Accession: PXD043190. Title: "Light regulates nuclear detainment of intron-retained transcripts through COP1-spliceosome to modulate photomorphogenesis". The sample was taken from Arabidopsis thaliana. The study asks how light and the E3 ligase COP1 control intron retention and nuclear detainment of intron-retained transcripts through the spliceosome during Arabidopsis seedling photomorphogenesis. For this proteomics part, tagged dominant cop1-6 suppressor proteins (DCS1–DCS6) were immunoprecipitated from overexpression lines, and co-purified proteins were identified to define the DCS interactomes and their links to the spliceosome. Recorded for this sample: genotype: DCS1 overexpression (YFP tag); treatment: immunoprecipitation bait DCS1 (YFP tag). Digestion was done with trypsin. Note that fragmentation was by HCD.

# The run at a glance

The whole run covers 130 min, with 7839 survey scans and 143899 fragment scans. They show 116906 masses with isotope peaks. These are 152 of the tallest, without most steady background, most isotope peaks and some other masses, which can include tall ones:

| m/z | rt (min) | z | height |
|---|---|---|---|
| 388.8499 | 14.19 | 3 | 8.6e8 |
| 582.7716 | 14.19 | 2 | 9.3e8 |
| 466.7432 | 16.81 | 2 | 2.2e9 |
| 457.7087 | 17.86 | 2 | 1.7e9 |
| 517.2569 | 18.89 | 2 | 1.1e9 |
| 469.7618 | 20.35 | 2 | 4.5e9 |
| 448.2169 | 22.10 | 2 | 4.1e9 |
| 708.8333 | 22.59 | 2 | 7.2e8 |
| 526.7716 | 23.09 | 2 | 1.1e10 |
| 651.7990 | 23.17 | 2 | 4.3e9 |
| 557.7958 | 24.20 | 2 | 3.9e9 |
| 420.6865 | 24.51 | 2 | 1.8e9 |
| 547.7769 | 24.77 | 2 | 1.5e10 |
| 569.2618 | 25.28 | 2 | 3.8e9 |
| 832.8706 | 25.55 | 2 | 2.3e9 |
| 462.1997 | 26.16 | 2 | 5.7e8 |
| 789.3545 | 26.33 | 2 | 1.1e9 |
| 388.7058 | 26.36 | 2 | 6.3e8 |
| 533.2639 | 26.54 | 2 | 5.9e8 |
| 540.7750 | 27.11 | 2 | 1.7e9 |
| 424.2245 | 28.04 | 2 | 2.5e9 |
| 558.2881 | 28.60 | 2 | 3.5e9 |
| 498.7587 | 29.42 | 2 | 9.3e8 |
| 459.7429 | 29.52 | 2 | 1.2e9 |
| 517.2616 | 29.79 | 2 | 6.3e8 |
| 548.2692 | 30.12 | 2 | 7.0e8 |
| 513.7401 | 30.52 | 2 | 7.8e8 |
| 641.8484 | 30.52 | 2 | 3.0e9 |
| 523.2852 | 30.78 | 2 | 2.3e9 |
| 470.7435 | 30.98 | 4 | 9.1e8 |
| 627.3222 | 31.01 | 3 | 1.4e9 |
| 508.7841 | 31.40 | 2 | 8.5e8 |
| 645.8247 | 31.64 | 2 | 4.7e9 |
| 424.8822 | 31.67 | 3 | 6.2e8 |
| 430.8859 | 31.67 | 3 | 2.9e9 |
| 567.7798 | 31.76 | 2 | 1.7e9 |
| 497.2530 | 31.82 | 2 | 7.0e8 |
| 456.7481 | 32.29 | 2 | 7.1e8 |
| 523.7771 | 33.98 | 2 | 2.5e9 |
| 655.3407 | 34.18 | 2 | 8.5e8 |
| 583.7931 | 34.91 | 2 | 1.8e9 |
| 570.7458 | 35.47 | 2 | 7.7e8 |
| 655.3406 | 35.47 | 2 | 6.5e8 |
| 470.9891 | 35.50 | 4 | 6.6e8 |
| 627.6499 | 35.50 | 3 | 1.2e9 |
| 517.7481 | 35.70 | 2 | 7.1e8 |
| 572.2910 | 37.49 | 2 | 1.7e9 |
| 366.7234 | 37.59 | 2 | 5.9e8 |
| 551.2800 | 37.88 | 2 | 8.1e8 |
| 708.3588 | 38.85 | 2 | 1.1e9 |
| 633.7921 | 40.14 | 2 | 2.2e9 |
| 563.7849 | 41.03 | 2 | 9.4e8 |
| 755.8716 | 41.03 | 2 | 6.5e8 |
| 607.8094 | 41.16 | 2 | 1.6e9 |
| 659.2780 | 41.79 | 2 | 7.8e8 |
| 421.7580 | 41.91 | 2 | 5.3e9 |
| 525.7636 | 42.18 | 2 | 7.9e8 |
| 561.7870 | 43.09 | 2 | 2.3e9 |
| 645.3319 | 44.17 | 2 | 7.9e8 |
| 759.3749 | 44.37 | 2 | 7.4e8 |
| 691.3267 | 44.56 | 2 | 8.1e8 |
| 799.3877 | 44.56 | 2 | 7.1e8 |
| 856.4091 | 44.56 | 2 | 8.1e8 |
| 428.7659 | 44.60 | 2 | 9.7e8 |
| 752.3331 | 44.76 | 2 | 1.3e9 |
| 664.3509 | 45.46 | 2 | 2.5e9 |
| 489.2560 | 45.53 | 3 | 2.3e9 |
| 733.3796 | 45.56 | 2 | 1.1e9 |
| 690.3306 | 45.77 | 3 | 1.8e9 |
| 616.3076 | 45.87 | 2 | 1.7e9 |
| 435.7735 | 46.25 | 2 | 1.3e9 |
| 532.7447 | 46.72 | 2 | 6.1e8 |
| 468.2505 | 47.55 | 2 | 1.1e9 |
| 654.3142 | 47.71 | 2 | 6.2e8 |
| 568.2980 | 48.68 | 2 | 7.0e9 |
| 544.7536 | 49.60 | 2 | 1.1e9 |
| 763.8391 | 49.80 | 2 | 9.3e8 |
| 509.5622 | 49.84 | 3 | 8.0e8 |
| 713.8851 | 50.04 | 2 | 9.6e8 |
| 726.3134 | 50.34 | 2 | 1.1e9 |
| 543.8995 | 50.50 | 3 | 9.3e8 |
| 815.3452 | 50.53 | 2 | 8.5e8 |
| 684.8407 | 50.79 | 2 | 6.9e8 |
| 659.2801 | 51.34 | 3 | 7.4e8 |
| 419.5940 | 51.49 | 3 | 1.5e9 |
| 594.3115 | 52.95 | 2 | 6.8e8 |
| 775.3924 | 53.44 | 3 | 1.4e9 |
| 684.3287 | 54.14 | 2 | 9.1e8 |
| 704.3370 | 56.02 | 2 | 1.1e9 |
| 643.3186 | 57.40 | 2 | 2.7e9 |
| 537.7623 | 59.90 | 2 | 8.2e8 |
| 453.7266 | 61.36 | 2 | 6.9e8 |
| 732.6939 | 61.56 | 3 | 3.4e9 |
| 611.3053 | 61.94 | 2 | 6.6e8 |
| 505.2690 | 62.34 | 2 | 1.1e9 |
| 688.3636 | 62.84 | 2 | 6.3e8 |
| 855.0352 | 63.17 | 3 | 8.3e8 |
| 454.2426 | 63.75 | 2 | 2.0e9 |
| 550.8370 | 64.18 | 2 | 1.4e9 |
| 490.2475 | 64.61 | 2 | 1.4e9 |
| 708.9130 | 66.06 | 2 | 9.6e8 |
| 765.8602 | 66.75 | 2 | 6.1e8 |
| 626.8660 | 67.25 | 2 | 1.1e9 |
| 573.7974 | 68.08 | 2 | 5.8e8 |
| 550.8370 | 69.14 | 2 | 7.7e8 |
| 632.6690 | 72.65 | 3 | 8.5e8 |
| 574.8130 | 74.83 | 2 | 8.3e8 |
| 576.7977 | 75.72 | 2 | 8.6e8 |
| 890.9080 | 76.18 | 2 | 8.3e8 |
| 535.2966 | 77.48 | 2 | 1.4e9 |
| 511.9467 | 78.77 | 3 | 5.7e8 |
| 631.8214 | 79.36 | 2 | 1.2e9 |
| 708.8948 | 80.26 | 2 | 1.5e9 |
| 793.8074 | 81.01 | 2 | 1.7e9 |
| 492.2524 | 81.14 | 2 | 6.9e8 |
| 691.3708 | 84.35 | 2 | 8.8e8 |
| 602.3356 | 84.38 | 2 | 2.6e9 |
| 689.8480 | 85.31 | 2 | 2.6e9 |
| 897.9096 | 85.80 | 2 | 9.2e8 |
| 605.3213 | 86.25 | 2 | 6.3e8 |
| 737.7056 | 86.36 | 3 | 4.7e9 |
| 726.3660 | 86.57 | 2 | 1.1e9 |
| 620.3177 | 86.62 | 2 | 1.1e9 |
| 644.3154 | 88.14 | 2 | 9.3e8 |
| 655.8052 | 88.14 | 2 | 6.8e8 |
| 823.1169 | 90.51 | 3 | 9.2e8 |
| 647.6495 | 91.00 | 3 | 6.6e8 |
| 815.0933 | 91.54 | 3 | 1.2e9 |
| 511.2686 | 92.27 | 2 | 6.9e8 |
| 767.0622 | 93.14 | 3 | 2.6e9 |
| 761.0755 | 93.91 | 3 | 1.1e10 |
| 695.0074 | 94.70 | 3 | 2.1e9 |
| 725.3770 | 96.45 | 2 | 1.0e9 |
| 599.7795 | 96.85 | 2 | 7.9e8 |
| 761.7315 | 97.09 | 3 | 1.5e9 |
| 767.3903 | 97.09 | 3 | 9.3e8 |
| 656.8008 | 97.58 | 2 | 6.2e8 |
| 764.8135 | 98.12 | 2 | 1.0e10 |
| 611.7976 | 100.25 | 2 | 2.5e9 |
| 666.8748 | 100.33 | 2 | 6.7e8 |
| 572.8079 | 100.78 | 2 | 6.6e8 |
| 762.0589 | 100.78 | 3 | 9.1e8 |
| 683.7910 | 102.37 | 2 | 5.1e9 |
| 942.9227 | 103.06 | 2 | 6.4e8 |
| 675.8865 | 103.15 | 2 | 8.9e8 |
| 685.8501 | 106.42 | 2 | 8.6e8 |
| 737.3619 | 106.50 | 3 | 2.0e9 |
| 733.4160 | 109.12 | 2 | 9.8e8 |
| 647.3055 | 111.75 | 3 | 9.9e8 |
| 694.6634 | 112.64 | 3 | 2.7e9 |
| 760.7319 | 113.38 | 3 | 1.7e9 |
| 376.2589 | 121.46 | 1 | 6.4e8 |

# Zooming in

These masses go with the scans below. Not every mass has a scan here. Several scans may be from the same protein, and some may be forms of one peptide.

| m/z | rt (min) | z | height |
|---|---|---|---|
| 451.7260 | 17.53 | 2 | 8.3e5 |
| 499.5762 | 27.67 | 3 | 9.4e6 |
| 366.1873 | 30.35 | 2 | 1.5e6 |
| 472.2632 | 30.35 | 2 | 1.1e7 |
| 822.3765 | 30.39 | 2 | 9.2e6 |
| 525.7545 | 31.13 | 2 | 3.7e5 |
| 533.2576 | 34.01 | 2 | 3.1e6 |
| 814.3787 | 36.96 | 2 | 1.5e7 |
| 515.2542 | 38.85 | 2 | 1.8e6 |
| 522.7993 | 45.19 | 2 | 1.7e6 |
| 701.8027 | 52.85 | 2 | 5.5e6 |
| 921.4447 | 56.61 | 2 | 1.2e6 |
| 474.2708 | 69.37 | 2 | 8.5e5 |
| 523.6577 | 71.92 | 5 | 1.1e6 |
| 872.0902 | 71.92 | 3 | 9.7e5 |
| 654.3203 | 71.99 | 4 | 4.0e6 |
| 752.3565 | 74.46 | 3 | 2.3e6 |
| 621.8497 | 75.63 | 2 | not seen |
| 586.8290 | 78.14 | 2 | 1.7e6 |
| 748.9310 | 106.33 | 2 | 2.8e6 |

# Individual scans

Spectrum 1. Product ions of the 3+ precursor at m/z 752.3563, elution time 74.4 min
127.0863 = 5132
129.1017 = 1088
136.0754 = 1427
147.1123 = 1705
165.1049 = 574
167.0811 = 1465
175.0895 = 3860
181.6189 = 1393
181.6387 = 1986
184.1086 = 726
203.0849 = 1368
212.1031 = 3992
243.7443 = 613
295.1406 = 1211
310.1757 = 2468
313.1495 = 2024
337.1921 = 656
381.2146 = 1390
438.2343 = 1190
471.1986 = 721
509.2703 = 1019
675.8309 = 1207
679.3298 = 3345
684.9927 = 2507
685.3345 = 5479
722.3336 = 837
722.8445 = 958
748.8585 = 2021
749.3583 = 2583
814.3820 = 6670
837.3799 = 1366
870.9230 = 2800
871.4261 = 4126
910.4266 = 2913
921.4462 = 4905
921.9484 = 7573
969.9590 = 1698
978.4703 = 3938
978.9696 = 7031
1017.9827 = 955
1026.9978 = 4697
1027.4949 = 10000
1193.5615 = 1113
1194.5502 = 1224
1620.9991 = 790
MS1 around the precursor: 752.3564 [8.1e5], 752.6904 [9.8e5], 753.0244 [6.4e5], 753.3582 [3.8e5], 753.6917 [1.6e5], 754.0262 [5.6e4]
Peak annotations:
y1 +K 147.1123
y2 +Y 310.1757
y3 +A 381.2146
y4 +G 438.2343
y5 +A 509.2703
y9 910.4266
y14(2+) 748.8585
y15(2+) +M 814.3820
y16(2+) +L 870.9230
y17(2+) +T 921.4462
y18(2+) +N 978.4703
y19(2+) +P 1026.9978
b2 +AM 203.0849
y1-H2O 129.1017
y7-NH3 722.3336
y18-NH3(2+) 969.9590
y19-H2O(2+) 1017.9827
a2 175.0895
int(PN-CO) 184.1086
int(PN) 212.1031
int(PNT-H2O) 295.1406
int(PNT) 313.1495
imm Y 136.0754
y14(2+) M+1 749.3583
y16(2+) M+1 871.4261
y17(2+) M+1 921.9484
y18(2+) M+1 978.9696
y19(2+) M+1 1027.4949
Suggested sequence: AMPNTLMFRPADGNETAGAYK
Posterior probability: 99%

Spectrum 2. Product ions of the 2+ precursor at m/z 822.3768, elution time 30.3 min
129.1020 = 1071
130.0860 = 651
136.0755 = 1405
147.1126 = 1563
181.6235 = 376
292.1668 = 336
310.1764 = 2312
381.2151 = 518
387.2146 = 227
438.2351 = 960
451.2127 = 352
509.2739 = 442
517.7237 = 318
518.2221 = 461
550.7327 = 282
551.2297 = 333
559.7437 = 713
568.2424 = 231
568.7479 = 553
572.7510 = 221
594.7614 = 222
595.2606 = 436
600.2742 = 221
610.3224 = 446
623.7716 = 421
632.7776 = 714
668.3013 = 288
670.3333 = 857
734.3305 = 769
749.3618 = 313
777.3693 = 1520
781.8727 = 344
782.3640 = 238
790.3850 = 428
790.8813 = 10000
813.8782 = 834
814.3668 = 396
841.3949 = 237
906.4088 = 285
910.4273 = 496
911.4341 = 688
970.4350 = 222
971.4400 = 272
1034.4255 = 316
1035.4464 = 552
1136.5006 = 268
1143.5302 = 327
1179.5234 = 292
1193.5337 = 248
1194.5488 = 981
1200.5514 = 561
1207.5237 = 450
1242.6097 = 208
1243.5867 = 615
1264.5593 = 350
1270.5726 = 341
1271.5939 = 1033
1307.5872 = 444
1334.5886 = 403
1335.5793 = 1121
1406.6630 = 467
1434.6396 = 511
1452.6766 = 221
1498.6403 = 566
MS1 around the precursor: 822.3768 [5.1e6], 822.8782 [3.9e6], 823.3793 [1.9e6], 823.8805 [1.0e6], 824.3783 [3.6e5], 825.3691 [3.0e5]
Against scan 1, the neutral mass is about 611.31 Da lighter. Recurring here: scan 1's y1, y2, y3, y4, y5 and y9.
Peak annotations:
y1 +K 147.1126
y2 +Y 310.1764
y3 +A 381.2151
y4 +G 438.2351
y5 +A 509.2739
y6 +T 610.3224
y9 +GNE 910.4273
y12 +PAD 1193.5337
b3 +M[Oxidation]FR 451.2127
b6 +PAD 734.3305
b9 +GNE 1034.4255
b9(2+) 517.7237
b10(2+) +T 568.2424
b13 +AGA 1334.5886
y1-H2O 129.1020
y1-NH3 130.0860
y2-H2O 292.1668
b3-CH4SO 387.2146
b6-CH4SO 670.3333
b8-CH4SO 841.3949
b9-CH4SO 970.4350
b11-H2O(2+) 594.7614
b11-NH3(2+) 595.2606
b12-NH3(2+) 623.7716
prec-CH4SO(2+) 790.3850
prec-NH3(2+) 813.8782
imm Y 136.0755
b9-CH4SO M+1 971.4400
Suggested sequence: M[Oxidation]FRPADGNETAGAYK
Posterior probability: 99%

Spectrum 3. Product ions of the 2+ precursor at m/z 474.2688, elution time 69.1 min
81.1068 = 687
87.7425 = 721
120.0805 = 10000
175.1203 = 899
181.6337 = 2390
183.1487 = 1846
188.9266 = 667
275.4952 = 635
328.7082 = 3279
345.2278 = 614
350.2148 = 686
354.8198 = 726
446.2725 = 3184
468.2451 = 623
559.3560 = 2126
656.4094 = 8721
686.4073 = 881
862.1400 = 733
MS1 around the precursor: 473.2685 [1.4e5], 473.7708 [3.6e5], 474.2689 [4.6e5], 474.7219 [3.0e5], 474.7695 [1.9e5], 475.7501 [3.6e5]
Peak annotations:
y1 +R 175.1203
y3 +GL 345.2278
y4 +T 446.2725
y5 +I 559.3560
y6 +P 656.4094
y6(2+) 328.7082
imm F 120.0805
Suggested sequence: SGFPITGLR
Posterior probability: 99%

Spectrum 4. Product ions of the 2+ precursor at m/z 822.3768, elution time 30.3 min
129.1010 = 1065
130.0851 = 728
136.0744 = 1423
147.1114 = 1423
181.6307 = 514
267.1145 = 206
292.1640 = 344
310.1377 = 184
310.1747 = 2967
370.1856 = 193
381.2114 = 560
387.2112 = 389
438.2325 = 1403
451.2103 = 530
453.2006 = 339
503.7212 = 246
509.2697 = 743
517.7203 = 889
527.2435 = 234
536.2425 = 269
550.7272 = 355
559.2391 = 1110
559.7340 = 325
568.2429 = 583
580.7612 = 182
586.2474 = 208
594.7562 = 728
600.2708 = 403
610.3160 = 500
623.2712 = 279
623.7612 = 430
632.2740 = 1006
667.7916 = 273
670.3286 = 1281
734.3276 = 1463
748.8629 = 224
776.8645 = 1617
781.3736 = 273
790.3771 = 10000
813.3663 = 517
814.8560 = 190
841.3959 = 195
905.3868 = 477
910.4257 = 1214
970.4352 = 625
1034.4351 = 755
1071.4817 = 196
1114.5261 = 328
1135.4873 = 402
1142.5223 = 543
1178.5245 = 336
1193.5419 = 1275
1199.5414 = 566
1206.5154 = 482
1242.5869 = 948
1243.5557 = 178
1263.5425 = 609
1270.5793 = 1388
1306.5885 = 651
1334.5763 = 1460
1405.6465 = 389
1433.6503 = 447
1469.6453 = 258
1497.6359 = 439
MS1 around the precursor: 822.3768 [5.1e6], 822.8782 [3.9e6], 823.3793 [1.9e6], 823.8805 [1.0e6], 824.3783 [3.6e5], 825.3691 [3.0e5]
Same precursor as scan 2 and at about the same time. Shared peaks include that scan's y1, y2, y3, y4, y5, y6, y9 and y12.
Peak annotations:
y1 +K 147.1114
y2 +Y 310.1747
y3 +A 381.2114
y4 +G 438.2325
y5 +A 509.2697
y6 +T 610.3160
y7(2+) +E 370.1856
y9 +GN 910.4257
y12 +PAD 1193.5419
y14(2+) +FR 748.8629
b3 +M[Oxidation]FR 451.2103
b6 +PAD 734.3276
b8 +GN 905.3868
b8(2+) 453.2006
b9 +E 1034.4351
b9(2+) 517.7203
b10 +T 1135.4873
b10(2+) 568.2429
b11 +A 1206.5154
b12 +G 1263.5425
b12(2+) 632.2740
b13 +A 1334.5763
b13(2+) 667.7916
b14 +Y 1497.6359
y1-H2O 129.1010
y1-NH3 130.0851
y2-H2O 292.1640
b3-CH4SO 387.2112
b6-CH4SO 670.3286
b8-CH4SO 841.3959
b9-CH4SO 970.4352
b10-CH4SO 1071.4817
b10-H2O(2+) 559.2391
b10-NH3(2+) 559.7340
b11-CH4SO 1142.5223
b11-H2O(2+) 594.7562
b12-CH4SO 1199.5414
b12-H2O(2+) 623.2712
b12-NH3(2+) 623.7612
b13-CH4SO 1270.5793
b14-CH4SO 1433.6503
a2 267.1145
a11 1178.5245
a13 1306.5885
a14 1469.6453
prec-CH4SO(2+) 790.3771
prec-H2O(2+) 813.3663
imm Y 136.0744
Suggested sequence: M[Oxidation]FRPADGNETAGAYK
Posterior probability: 99%

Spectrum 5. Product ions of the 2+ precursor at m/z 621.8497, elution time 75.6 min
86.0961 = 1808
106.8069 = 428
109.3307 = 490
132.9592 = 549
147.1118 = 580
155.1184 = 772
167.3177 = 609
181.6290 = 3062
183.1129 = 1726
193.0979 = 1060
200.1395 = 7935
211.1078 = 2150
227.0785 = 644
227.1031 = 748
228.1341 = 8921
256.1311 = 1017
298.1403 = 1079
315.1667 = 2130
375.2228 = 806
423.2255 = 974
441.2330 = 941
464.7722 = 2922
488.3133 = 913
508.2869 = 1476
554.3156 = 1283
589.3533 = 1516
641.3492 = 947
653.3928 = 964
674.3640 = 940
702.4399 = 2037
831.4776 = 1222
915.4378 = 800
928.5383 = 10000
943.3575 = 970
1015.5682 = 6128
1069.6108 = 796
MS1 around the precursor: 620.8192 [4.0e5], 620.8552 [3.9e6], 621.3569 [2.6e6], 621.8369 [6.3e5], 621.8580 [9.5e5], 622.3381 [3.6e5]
Peak annotations:
y1 +K 147.1118
y3 +VE 375.2228
y4 +L 488.3133
y5 +T 589.3533
y6 +L 702.4399
y7 +E 831.4776
y8 +P 928.5383
y8(2+) 464.7722
y9 +S 1015.5682
y9(2+) 508.2869
b2 +NL 228.1341
b3 +S 315.1667
b2-NH3 211.1078
b3-NH3 298.1403
a2 200.1395
int(PE) 227.1031
int(PELT) 441.2330
int(PELTL) 554.3156
imm L/I 86.0961
Suggested sequence: NLSPELTLVEK
Posterior probability: 99%

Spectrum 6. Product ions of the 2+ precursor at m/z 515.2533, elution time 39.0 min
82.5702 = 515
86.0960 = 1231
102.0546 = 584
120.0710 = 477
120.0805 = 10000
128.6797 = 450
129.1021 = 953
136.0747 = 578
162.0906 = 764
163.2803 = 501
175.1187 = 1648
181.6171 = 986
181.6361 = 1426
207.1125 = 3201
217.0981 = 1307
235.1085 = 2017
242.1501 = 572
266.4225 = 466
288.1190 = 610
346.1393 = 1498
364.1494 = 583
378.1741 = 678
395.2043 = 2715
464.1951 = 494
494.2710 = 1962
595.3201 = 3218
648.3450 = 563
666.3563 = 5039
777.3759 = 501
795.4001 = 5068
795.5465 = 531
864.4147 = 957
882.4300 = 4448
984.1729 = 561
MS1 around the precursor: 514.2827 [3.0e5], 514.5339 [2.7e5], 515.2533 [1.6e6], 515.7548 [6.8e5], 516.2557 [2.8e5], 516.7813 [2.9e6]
Peak annotations:
y1 +R 175.1187
y3 +GY 395.2043
y4 +V 494.2710
y5 +T 595.3201
y6 +A 666.3563
y7 +E 795.4001
y8 +S 882.4300
b2 +FS 235.1085
b3 +E 364.1494
y3-NH3 378.1741
y6-H2O 648.3450
y8-H2O 864.4147
b2-H2O 217.0981
b3-H2O 346.1393
a2 207.1125
int(SEA) 288.1190
imm E 102.0546
imm F 120.0805
imm Y 136.0747
Suggested sequence: FSEATVGYR
Posterior probability: 99%

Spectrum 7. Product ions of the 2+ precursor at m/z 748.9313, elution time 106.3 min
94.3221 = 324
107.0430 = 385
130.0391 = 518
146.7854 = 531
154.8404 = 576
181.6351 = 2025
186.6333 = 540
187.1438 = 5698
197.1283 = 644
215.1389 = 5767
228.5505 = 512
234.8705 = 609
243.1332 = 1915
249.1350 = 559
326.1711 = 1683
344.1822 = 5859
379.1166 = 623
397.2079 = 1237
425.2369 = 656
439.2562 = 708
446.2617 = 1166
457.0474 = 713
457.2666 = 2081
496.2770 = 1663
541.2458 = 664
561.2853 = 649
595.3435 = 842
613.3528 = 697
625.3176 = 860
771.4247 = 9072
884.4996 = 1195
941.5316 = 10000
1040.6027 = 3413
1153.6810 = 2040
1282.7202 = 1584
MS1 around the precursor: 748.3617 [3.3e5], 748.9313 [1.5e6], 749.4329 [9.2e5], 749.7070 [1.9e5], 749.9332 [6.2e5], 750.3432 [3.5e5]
Peak annotations:
y4 446.2617
y5 +D 561.2853
y7 +PL 771.4247
y8 +L 884.4996
y9 +G 941.5316
y10 +V 1040.6027
y11 +L 1153.6810
y12 +E 1282.7202
b2 +TL 215.1389
b3 +E 344.1822
b4 +L 457.2666
b6 +VG 613.3528
b2-H2O 197.1283
b3-H2O 326.1711
b4-H2O 439.2562
b6-H2O 595.3435
a2 187.1438
int(LE) 243.1332
int(PLDA) 397.2079
int(PLDAV) 496.2770
int(PLDAVE) 625.3176
Suggested sequence: TLELVGLPLDAVEK
Posterior probability: 99%

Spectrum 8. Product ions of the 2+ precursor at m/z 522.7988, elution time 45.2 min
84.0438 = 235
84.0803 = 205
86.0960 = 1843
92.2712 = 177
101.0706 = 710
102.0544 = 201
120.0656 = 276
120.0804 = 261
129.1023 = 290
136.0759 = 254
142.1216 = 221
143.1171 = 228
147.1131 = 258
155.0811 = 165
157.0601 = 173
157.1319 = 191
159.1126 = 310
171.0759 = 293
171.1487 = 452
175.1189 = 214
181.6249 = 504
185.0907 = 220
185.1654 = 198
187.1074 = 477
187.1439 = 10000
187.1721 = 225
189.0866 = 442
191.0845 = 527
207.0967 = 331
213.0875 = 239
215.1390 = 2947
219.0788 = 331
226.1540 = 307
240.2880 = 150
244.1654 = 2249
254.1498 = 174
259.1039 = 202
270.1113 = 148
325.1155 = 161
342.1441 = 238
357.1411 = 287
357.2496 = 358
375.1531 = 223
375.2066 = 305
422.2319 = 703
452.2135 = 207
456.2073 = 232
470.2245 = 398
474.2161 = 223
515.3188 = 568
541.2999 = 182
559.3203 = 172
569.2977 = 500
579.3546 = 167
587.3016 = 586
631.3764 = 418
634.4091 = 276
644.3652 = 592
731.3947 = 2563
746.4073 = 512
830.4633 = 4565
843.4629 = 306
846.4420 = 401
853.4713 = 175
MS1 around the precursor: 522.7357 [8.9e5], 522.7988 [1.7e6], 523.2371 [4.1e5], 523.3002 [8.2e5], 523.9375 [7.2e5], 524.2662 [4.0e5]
Peak annotations:
y1 +K 147.1131
y2 +P 244.1654
y3 +L 357.2496
y5 +GT 515.3188
y6 +E 644.3652
y7 +S 731.3947
y8 +V 830.4633
b2 +TI 215.1390
b6 587.3016
y1-H2O 129.1023
y2-H2O 226.1540
b6-H2O 569.2977
a2 187.1439
int(VS-CO) 159.1126
int(VS) 187.1074
int(SEGT) 375.1531
imm E-H2O 84.0438
imm K-NH3 84.0803
imm L/I 86.0960
imm E 102.0544
Suggested sequence: TIVSEGTLPK
Posterior probability: 99%

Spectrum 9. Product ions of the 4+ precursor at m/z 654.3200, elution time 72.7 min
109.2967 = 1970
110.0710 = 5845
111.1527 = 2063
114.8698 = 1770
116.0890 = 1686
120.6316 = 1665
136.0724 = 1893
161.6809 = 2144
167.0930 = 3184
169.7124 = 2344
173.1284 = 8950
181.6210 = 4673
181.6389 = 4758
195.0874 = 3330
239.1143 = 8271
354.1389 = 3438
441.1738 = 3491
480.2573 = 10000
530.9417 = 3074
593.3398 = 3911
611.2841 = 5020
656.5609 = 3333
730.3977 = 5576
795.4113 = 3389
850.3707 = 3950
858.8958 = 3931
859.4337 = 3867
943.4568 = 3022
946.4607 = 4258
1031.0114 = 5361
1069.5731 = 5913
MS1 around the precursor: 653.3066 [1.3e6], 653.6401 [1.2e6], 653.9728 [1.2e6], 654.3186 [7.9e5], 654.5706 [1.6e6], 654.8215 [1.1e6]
Peak annotations:
y4 480.2573
y5 +I 593.3398
y6 +H 730.3977
y7 +E 859.4337
y9 +PI 1069.5731
y14(2+) 795.4113
y19(2+) 1031.0114
b2 +TH 239.1143
b3 +D 354.1389
b4 +S 441.1738
b6 +IG 611.2841
imm H 110.0710
Suggested sequence: THDSIGLGEDGPTHQPIEHIASFR
Posterior probability: 90%

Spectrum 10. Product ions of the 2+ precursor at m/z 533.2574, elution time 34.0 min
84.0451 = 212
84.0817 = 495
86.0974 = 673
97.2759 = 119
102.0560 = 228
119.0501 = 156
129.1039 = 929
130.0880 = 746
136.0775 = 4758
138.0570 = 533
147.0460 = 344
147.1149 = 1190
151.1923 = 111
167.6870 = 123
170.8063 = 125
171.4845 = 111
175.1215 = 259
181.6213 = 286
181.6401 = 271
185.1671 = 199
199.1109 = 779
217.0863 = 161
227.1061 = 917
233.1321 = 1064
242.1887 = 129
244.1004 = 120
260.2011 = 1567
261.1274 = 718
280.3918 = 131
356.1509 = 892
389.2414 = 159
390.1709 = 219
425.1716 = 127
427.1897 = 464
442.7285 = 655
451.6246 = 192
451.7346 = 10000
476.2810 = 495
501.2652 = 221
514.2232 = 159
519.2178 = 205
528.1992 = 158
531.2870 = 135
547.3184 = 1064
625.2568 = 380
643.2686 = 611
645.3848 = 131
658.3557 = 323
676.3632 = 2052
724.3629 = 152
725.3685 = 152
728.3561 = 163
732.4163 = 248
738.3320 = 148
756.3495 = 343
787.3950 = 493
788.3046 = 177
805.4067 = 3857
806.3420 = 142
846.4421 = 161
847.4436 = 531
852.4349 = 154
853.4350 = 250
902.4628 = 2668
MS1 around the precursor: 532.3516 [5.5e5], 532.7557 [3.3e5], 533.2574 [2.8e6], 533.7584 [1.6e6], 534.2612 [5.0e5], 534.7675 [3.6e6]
Peak annotations:
y1 +K 147.1149
y2 +L 260.2011
y3 +E 389.2414
y4 +S 476.2810
y5 +A 547.3184
y6 +E 676.3632
y7 +E 805.4067
y8 +P 902.4628
y8(2+) 451.7346
b2 +YP 261.1274
b3 +E 390.1709
b4 +E 519.2178
y1-H2O 129.1039
y1-NH3 130.0880
y2-H2O 242.1887
y6-H2O 658.3557
y7-H2O 787.3950
y8-H2O(2+) 442.7285
a2 233.1321
int(PE-CO) 199.1109
int(SE) 217.0863
int(PE) 227.1061
int(PEE) 356.1509
int(PEEA) 427.1897
int(PEEAS) 514.2232
int(PEEASE) 643.2686
imm E-H2O 84.0451
imm K-NH3 84.0817
imm L/I 86.0974
imm E 102.0560
imm Y 136.0775
Suggested sequence: YPEEASELK
Posterior probability: 99%

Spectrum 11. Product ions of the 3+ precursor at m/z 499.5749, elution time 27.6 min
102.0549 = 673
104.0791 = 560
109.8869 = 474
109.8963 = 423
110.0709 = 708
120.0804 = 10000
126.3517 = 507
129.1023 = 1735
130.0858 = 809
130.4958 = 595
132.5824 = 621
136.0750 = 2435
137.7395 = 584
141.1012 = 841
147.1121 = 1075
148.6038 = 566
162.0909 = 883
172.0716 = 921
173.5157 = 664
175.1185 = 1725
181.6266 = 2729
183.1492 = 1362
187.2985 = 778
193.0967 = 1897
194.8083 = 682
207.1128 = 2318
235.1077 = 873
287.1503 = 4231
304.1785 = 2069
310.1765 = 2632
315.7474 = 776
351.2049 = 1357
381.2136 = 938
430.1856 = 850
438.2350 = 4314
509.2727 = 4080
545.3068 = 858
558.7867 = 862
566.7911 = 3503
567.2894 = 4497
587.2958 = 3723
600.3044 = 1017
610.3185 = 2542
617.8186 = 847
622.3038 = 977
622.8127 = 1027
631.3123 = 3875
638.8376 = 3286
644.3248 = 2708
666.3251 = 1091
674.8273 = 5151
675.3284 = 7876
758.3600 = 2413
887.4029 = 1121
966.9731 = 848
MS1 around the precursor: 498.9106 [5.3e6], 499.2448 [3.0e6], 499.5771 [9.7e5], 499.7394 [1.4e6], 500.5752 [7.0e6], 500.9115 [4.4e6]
Compared with scan 1, the neutral mass is about 758.34 Da lighter. Shared peaks include that scan's y1, y2, y3, y4 and y5.
Peak annotations:
y1 +K 147.1121
y2 +Y 310.1765
y3 +A 381.2136
y4 +G 438.2350
y5 +A 509.2727
y6 +T 610.3185
y13(2+) 675.3284
b2 +FR 304.1785
b5 +PAD 587.2958
b7 +GN 758.3600
b8 +E 887.4029
y1-H2O 129.1023
y1-NH3 130.0858
y13-H2O(2+) 666.3251
b2-NH3 287.1503
int(GN) 172.0716
int(AY-CO) 207.1128
int(AY) 235.1077
imm E 102.0549
imm F 120.0804
imm Y 136.0750
Suggested sequence: FRPADGNETAGAYK
Posterior probability: 99%

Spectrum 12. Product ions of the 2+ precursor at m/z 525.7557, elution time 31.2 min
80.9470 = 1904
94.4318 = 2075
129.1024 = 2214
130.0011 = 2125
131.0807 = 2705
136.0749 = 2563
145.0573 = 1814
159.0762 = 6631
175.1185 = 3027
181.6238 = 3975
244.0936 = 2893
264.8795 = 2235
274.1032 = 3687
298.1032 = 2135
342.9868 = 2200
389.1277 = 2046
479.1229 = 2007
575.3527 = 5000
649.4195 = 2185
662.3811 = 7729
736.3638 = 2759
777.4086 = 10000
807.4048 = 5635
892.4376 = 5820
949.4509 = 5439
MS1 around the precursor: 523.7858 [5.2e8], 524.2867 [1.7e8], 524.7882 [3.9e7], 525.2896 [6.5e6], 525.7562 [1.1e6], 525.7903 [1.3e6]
Peak annotations:
y1 +R 175.1185
y5 575.3527
y6 +S 662.3811
y7 +D 777.4086
y8 +D 892.4376
y9 +G 949.4509
b2 +TG 159.0762
b3 +D 274.1032
b4 +D 389.1277
a2 131.0807
Suggested sequence: TGDDSSSLLR
Posterior probability: 99%

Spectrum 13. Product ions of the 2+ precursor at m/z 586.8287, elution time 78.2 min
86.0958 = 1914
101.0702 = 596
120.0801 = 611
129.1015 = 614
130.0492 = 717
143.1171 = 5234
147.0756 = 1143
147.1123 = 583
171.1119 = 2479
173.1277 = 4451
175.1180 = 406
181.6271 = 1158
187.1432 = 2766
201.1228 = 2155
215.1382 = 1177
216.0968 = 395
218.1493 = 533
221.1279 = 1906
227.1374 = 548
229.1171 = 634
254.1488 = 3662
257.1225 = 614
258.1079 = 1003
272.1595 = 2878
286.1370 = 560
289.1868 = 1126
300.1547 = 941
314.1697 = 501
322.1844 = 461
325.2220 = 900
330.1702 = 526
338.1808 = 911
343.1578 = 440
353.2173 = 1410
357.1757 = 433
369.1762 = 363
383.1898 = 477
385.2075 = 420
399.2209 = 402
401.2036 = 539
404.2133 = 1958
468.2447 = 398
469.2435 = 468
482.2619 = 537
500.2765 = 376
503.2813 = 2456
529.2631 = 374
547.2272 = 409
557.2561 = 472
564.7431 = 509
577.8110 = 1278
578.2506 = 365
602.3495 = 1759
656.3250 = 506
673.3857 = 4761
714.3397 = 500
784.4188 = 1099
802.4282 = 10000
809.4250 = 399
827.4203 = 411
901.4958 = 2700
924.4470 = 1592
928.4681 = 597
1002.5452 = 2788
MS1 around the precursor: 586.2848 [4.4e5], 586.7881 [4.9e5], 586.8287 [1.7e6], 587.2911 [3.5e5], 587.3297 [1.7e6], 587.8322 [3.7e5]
Peak annotations:
y1 +K 147.1123
y2 +A 218.1493
y3 +A 289.1868
y4 +D 404.2133
y5 +V 503.2813
y6 +V 602.3495
y7 +A 673.3857
y8 +E 802.4282
y9 +V 901.4958
y10 +T 1002.5452
b2 +GI 171.1119
b3 +T 272.1595
y1-H2O 129.1015
y2-NH3 201.1228
y8-H2O 784.4188
b3-H2O 254.1488
b4-H2O 353.2173
b5-H2O 482.2619
a2 143.1171
int(IT-CO) 187.1432
int(IT) 215.1382
int(VE) 229.1171
int(DAA) 258.1079
int(VDA) 286.1370
int(VEA) 300.1547
int(VVD) 314.1697
int(VDAA) 357.1757
int(AVVD) 385.2075
int(VEAV) 399.2209
int(TVEA) 401.2036
imm L/I 86.0958
Suggested sequence: GITVEAVVDAAK
Posterior probability: 99%

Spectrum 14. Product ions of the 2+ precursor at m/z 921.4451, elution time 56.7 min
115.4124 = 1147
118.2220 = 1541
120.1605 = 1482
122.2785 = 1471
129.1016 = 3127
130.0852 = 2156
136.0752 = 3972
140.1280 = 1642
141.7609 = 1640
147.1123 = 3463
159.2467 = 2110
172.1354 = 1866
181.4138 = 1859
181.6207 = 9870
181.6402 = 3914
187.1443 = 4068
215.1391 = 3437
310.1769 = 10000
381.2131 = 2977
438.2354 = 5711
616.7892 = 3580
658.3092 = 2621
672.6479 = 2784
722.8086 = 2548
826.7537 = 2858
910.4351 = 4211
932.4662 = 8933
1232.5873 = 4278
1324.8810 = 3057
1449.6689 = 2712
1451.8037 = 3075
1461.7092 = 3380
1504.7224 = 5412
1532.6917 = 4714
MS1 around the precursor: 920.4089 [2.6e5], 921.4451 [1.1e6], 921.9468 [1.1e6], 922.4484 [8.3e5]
Relative to scan 11, the neutral mass is about 345.17 Da heavier. Shared peaks include that scan's y1, y2, y3 and y4. Moved by the same mass: that scan's b5 to 932.4662 (b8 here), b8 to 1232.5873 (b11 here).
Peak annotations:
y1 +K 147.1123
y2 +Y 310.1769
y3 +A 381.2131
y4 +G 438.2354
y9 910.4351
b2 +TL 215.1391
b8 932.4662
b11 +GNE 1232.5873
b11(2+) 616.7892
y1-H2O 129.1016
y1-NH3 130.0852
b12-H2O(2+) 658.3092
a2 187.1443
imm Y 136.0752
Suggested sequence: TLMFRPADGNETAGAYK
Posterior probability: 90%

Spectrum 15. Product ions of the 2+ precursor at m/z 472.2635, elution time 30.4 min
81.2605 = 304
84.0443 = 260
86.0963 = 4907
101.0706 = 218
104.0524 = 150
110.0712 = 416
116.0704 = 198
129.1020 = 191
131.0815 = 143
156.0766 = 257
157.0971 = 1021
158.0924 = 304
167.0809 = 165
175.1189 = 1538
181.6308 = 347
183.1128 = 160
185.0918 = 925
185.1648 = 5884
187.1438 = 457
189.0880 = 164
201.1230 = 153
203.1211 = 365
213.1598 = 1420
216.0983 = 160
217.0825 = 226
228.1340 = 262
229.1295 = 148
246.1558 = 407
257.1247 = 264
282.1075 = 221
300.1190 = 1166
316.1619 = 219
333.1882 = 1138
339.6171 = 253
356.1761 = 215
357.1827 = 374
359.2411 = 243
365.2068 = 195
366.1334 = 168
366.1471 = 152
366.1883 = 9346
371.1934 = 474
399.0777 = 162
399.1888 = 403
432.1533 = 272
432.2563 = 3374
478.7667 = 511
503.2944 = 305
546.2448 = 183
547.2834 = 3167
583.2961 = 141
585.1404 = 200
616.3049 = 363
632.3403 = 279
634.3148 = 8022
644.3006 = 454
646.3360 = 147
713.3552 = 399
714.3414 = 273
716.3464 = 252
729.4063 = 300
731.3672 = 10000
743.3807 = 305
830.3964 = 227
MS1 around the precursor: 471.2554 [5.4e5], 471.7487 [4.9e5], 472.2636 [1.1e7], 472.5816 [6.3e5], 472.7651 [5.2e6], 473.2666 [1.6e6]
Peak annotations:
y1 +R 175.1189
y2 +A 246.1558
y3 +S 333.1882
y4 +V 432.2563
y5 +D 547.2834
y6 +S 634.3148
y7 +P 731.3672
y7(2+) 366.1883
b2 +VL 213.1598
y1-NH3 158.0924
y2-NH3 229.1295
y3-NH3 316.1619
y6-H2O 616.3049
y7-H2O 713.3552
y7-NH3 714.3414
y7-H2O(2+) 357.1827
a2 185.1648
int(PS-CO) 157.0971
int(PS-H2O) 167.0809
int(PS) 185.0918
int(PSD-H2O) 282.1075
int(PSD) 300.1190
int(PSDV) 399.1888
imm L/I 86.0963
Suggested sequence: VLPSDVSAR
Posterior probability: 99%

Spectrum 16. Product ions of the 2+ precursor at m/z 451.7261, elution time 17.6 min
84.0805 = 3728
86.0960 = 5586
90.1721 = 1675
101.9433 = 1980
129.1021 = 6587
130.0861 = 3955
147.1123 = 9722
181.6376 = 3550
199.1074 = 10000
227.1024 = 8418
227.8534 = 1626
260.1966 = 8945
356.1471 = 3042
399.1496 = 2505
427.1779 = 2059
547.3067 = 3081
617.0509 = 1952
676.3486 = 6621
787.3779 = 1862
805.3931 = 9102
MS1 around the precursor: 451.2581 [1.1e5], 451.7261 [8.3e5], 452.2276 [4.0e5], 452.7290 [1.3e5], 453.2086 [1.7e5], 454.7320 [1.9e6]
Relative to scan 10, the neutral mass is about 163.06 Da lighter. Shared peaks include that scan's y1, y2, y5, y6 and y7. Moved by the same mass: scan 10's b3 to 227.1024 (b2 here), b4 to 356.1471 (b3 here).
Peak annotations:
y1 +K 147.1123
y2 +L 260.1966
y5 +ASE 547.3067
y6 +E 676.3486
y7 +E 805.3931
b2 +PE 227.1024
b3 +E 356.1471
b4 +A 427.1779
y1-H2O 129.1021
y1-NH3 130.0861
y7-H2O 787.3779
a2 199.1074
imm K-NH3 84.0805
imm L/I 86.0960
Suggested sequence: PEEASELK
Posterior probability: 99%

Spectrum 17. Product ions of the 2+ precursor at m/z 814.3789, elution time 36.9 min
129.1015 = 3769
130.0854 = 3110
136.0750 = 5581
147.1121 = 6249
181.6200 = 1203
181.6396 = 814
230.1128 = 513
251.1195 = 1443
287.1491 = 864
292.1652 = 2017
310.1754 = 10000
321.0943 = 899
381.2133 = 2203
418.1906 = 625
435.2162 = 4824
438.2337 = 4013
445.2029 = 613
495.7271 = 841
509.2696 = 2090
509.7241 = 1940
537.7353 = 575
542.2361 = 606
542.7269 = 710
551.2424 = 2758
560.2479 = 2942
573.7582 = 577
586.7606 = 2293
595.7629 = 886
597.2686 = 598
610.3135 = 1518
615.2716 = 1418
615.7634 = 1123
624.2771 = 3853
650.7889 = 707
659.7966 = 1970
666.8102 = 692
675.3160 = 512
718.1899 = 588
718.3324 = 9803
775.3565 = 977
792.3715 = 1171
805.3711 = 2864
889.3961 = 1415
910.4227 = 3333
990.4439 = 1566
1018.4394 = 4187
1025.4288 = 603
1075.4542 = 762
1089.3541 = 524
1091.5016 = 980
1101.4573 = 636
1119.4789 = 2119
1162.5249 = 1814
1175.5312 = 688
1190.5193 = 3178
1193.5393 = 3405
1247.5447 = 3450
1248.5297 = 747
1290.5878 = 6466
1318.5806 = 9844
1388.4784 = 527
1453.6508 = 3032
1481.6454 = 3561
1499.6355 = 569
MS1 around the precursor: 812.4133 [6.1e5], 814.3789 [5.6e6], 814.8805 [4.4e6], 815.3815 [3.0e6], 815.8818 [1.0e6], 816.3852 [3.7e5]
Compared with scan 2, the neutral mass is about 16.00 Da lighter. The peaks in common include that scan's y1, y2, y3, y4, y5, y6, y9 and y12. Moved by the same mass, divided by the ion's charge: scan 2's b3 to 435.2162, b6 to 718.3324, b9 to 1018.4394, b9(2+) to 509.7241, b10(2+) to 560.2479.
Peak annotations:
y1 +K 147.1121
y2 +Y 310.1754
y3 +A 381.2133
y4 +G 438.2337
y5 +A 509.2696
y6 +T 610.3135
y9 +GNE 910.4227
y12 +PAD 1193.5393
y12(2+) 597.2686
y13(2+) +R 675.3160
b3 +MFR 435.2162
b6 +PAD 718.3324
b7 +G 775.3565
b8 +N 889.3961
b8(2+) 445.2029
b9 +E 1018.4394
b9(2+) 509.7241
b10 +T 1119.4789
b10(2+) 560.2479
b11 +A 1190.5193
b11(2+) 595.7629
b12 +G 1247.5447
b12(2+) 624.2771
b13 +A 1318.5806
b13(2+) 659.7966
b14 +Y 1481.6454
y1-H2O 129.1015
y1-NH3 130.0854
y2-H2O 292.1652
y12-H2O 1175.5312
y13-NH3(2+) 666.8102
b3-NH3 418.1906
b10-H2O(2+) 551.2424
b11-H2O(2+) 586.7606
b12-H2O(2+) 615.2716
b12-NH3(2+) 615.7634
b13-H2O(2+) 650.7889
a2 251.1195
a9 990.4439
a11 1162.5249
a13 1290.5878
a14 1453.6508
prec-H2O(2+) 805.3711
int(TAG) 230.1128
imm Y 136.0750
Suggested sequence: MFRPADGNETAGAYK
Posterior probability: 99%

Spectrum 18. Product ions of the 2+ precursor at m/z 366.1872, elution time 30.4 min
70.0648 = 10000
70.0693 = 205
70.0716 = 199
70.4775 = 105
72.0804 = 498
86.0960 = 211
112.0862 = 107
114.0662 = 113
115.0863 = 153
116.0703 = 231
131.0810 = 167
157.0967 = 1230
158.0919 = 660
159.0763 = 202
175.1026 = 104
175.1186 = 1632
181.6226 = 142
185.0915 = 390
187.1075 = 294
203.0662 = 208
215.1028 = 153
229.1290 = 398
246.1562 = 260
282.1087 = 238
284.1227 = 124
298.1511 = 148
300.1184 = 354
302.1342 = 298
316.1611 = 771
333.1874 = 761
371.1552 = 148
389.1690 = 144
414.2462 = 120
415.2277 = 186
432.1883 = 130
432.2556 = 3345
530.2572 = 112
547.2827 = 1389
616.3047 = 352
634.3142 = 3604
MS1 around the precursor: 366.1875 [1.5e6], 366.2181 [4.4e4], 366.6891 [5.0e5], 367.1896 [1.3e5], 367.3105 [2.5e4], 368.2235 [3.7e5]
Relative to scan 15, this peptide measures about 212.15 Da lighter. The two peak together, so the shorter may have broken off the longer in the ion source. The peaks in common include scan 15's y1, y2, y3, y4, y5 and y6.
Peak annotations:
y1 +R 175.1186
y2 +A 246.1562
y3 +S 333.1874
y4 +V 432.2556
y5 +D 547.2827
y6 +S 634.3142
b2 +PS 185.0915
b3 +D 300.1184
y1-NH3 158.0919
y2-NH3 229.1290
y3-NH3 316.1611
y4-H2O 414.2462
y4-NH3 415.2277
y5-NH3 530.2572
y6-H2O 616.3047
b3-H2O 282.1087
a2 157.0967
int(SA-CO) 131.0810
int(SA) 159.0763
int(VS) 187.1075
int(SD) 203.0662
int(DV) 215.1028
int(SDV-H2O) 284.1227
int(SDV) 302.1342
int(SDVS) 389.1690
imm P 70.0648
imm V 72.0804
imm R-NH3 112.0862
Suggested sequence: PSDVSAR
Posterior probability: 99%

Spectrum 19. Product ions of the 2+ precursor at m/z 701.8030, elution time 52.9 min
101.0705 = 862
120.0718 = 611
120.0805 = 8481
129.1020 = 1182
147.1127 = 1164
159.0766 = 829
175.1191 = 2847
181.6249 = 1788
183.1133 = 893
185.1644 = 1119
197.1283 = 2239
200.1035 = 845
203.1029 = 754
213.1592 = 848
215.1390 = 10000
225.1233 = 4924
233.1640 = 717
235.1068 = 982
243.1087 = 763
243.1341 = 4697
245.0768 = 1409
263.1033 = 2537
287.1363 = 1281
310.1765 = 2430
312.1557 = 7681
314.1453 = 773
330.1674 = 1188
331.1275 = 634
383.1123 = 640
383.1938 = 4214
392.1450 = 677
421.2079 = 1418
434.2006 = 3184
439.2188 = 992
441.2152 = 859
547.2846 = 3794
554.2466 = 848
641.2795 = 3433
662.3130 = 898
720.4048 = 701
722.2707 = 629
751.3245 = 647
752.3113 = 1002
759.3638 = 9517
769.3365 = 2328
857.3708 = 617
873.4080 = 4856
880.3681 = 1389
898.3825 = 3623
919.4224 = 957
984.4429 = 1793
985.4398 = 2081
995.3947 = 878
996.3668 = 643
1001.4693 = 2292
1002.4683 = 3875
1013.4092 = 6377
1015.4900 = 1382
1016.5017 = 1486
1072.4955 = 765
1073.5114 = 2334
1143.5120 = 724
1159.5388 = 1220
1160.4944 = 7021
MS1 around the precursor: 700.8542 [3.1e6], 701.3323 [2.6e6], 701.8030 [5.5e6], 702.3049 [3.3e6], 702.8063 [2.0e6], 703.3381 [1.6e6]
Peak annotations:
y1 +K 147.1127
y2 +Y 310.1765
y3 +E 439.2188
y4 +D 554.2466
y5 +S 641.2795
y6 +Q 769.3365
y7 +E 898.3825
y8 +D 1013.4092
b2 +EL 243.1341
y1-H2O 129.1020
y3-H2O 421.2079
y6-H2O 751.3245
y6-NH3 752.3113
y7-H2O 880.3681
y8-H2O 995.3947
b2-H2O 225.1233
a2 215.1390
int(FD-CO) 235.1068
int(DE) 245.0768
int(FD) 263.1033
int(QSD) 331.1275
int(FDE) 392.1450
imm Q 101.0705
imm F 120.0805
Suggested sequence: ELFDEQSDEYK
Posterior probability: 99%

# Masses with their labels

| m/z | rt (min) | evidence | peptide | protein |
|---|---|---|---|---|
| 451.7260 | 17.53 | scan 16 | PEEASELK | TKL-1 |
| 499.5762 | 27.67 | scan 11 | FRPADGNETAGAYK | TKL-1 (or a close relative) |
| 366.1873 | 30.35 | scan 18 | PSDVSAR | TKL-1 (or a close relative) |
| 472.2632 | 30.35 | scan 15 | VLPSDVSAR | TKL-1 (or a close relative) |
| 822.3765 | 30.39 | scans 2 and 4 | M[Oxidation]FRPADGNETAGAYK | TKL-1 (or a close relative) |
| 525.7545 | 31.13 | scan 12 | TGDDSSSLLR | NUP160 |
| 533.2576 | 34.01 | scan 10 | YPEEASELK | TKL-1 |
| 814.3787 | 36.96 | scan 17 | MFRPADGNETAGAYK | TKL-1 (or a close relative) |
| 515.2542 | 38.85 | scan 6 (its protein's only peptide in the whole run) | FSEATVGYR | DHAPRD (rests on one peptide) |
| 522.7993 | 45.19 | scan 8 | TIVSEGTLPK | LIG1 |
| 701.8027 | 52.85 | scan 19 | ELFDEQSDEYK | TKL-1 |
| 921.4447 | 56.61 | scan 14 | TLMFRPADGNETAGAYK | TKL-1 |
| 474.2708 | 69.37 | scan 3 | SGFPITGLR | NUP160 |
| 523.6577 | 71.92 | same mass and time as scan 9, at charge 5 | THDSIGLGEDGPTHQPIEHIASFR | TKL-1 |
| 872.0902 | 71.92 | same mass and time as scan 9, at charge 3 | THDSIGLGEDGPTHQPIEHIASFR | TKL-1 |
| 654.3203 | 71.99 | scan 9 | THDSIGLGEDGPTHQPIEHIASFR | TKL-1 |
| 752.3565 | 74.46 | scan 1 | AMPNTLMFRPADGNETAGAYK | TKL-1 |
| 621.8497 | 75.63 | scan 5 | NLSPELTLVEK | CBSCBSPB3 (or a close relative) |
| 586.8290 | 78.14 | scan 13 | GITVEAVVDAAK | TKL-1 |
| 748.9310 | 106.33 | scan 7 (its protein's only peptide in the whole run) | TLELVGLPLDAVEK | FEY (rests on one peptide) |

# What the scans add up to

- Scans 1, 2, 4, 9, 10, 11, 13, 14, 15, 16, 17, 18 and 19: 11 peptides of Transketolase-1, chloroplastic (TKL-1, Q8RWV0). These scans cover residues 398-406, 538-582, 665-675, 678-686 and 727-738 of its 741 residues. 4 of the peptides could also come from a close relative.
- Scans 3 and 12: 2 peptides of Nuclear pore complex protein NUP160 (NUP160, Q9C811). These scans cover residues 93-101 and 839-848 of its 1495 residues.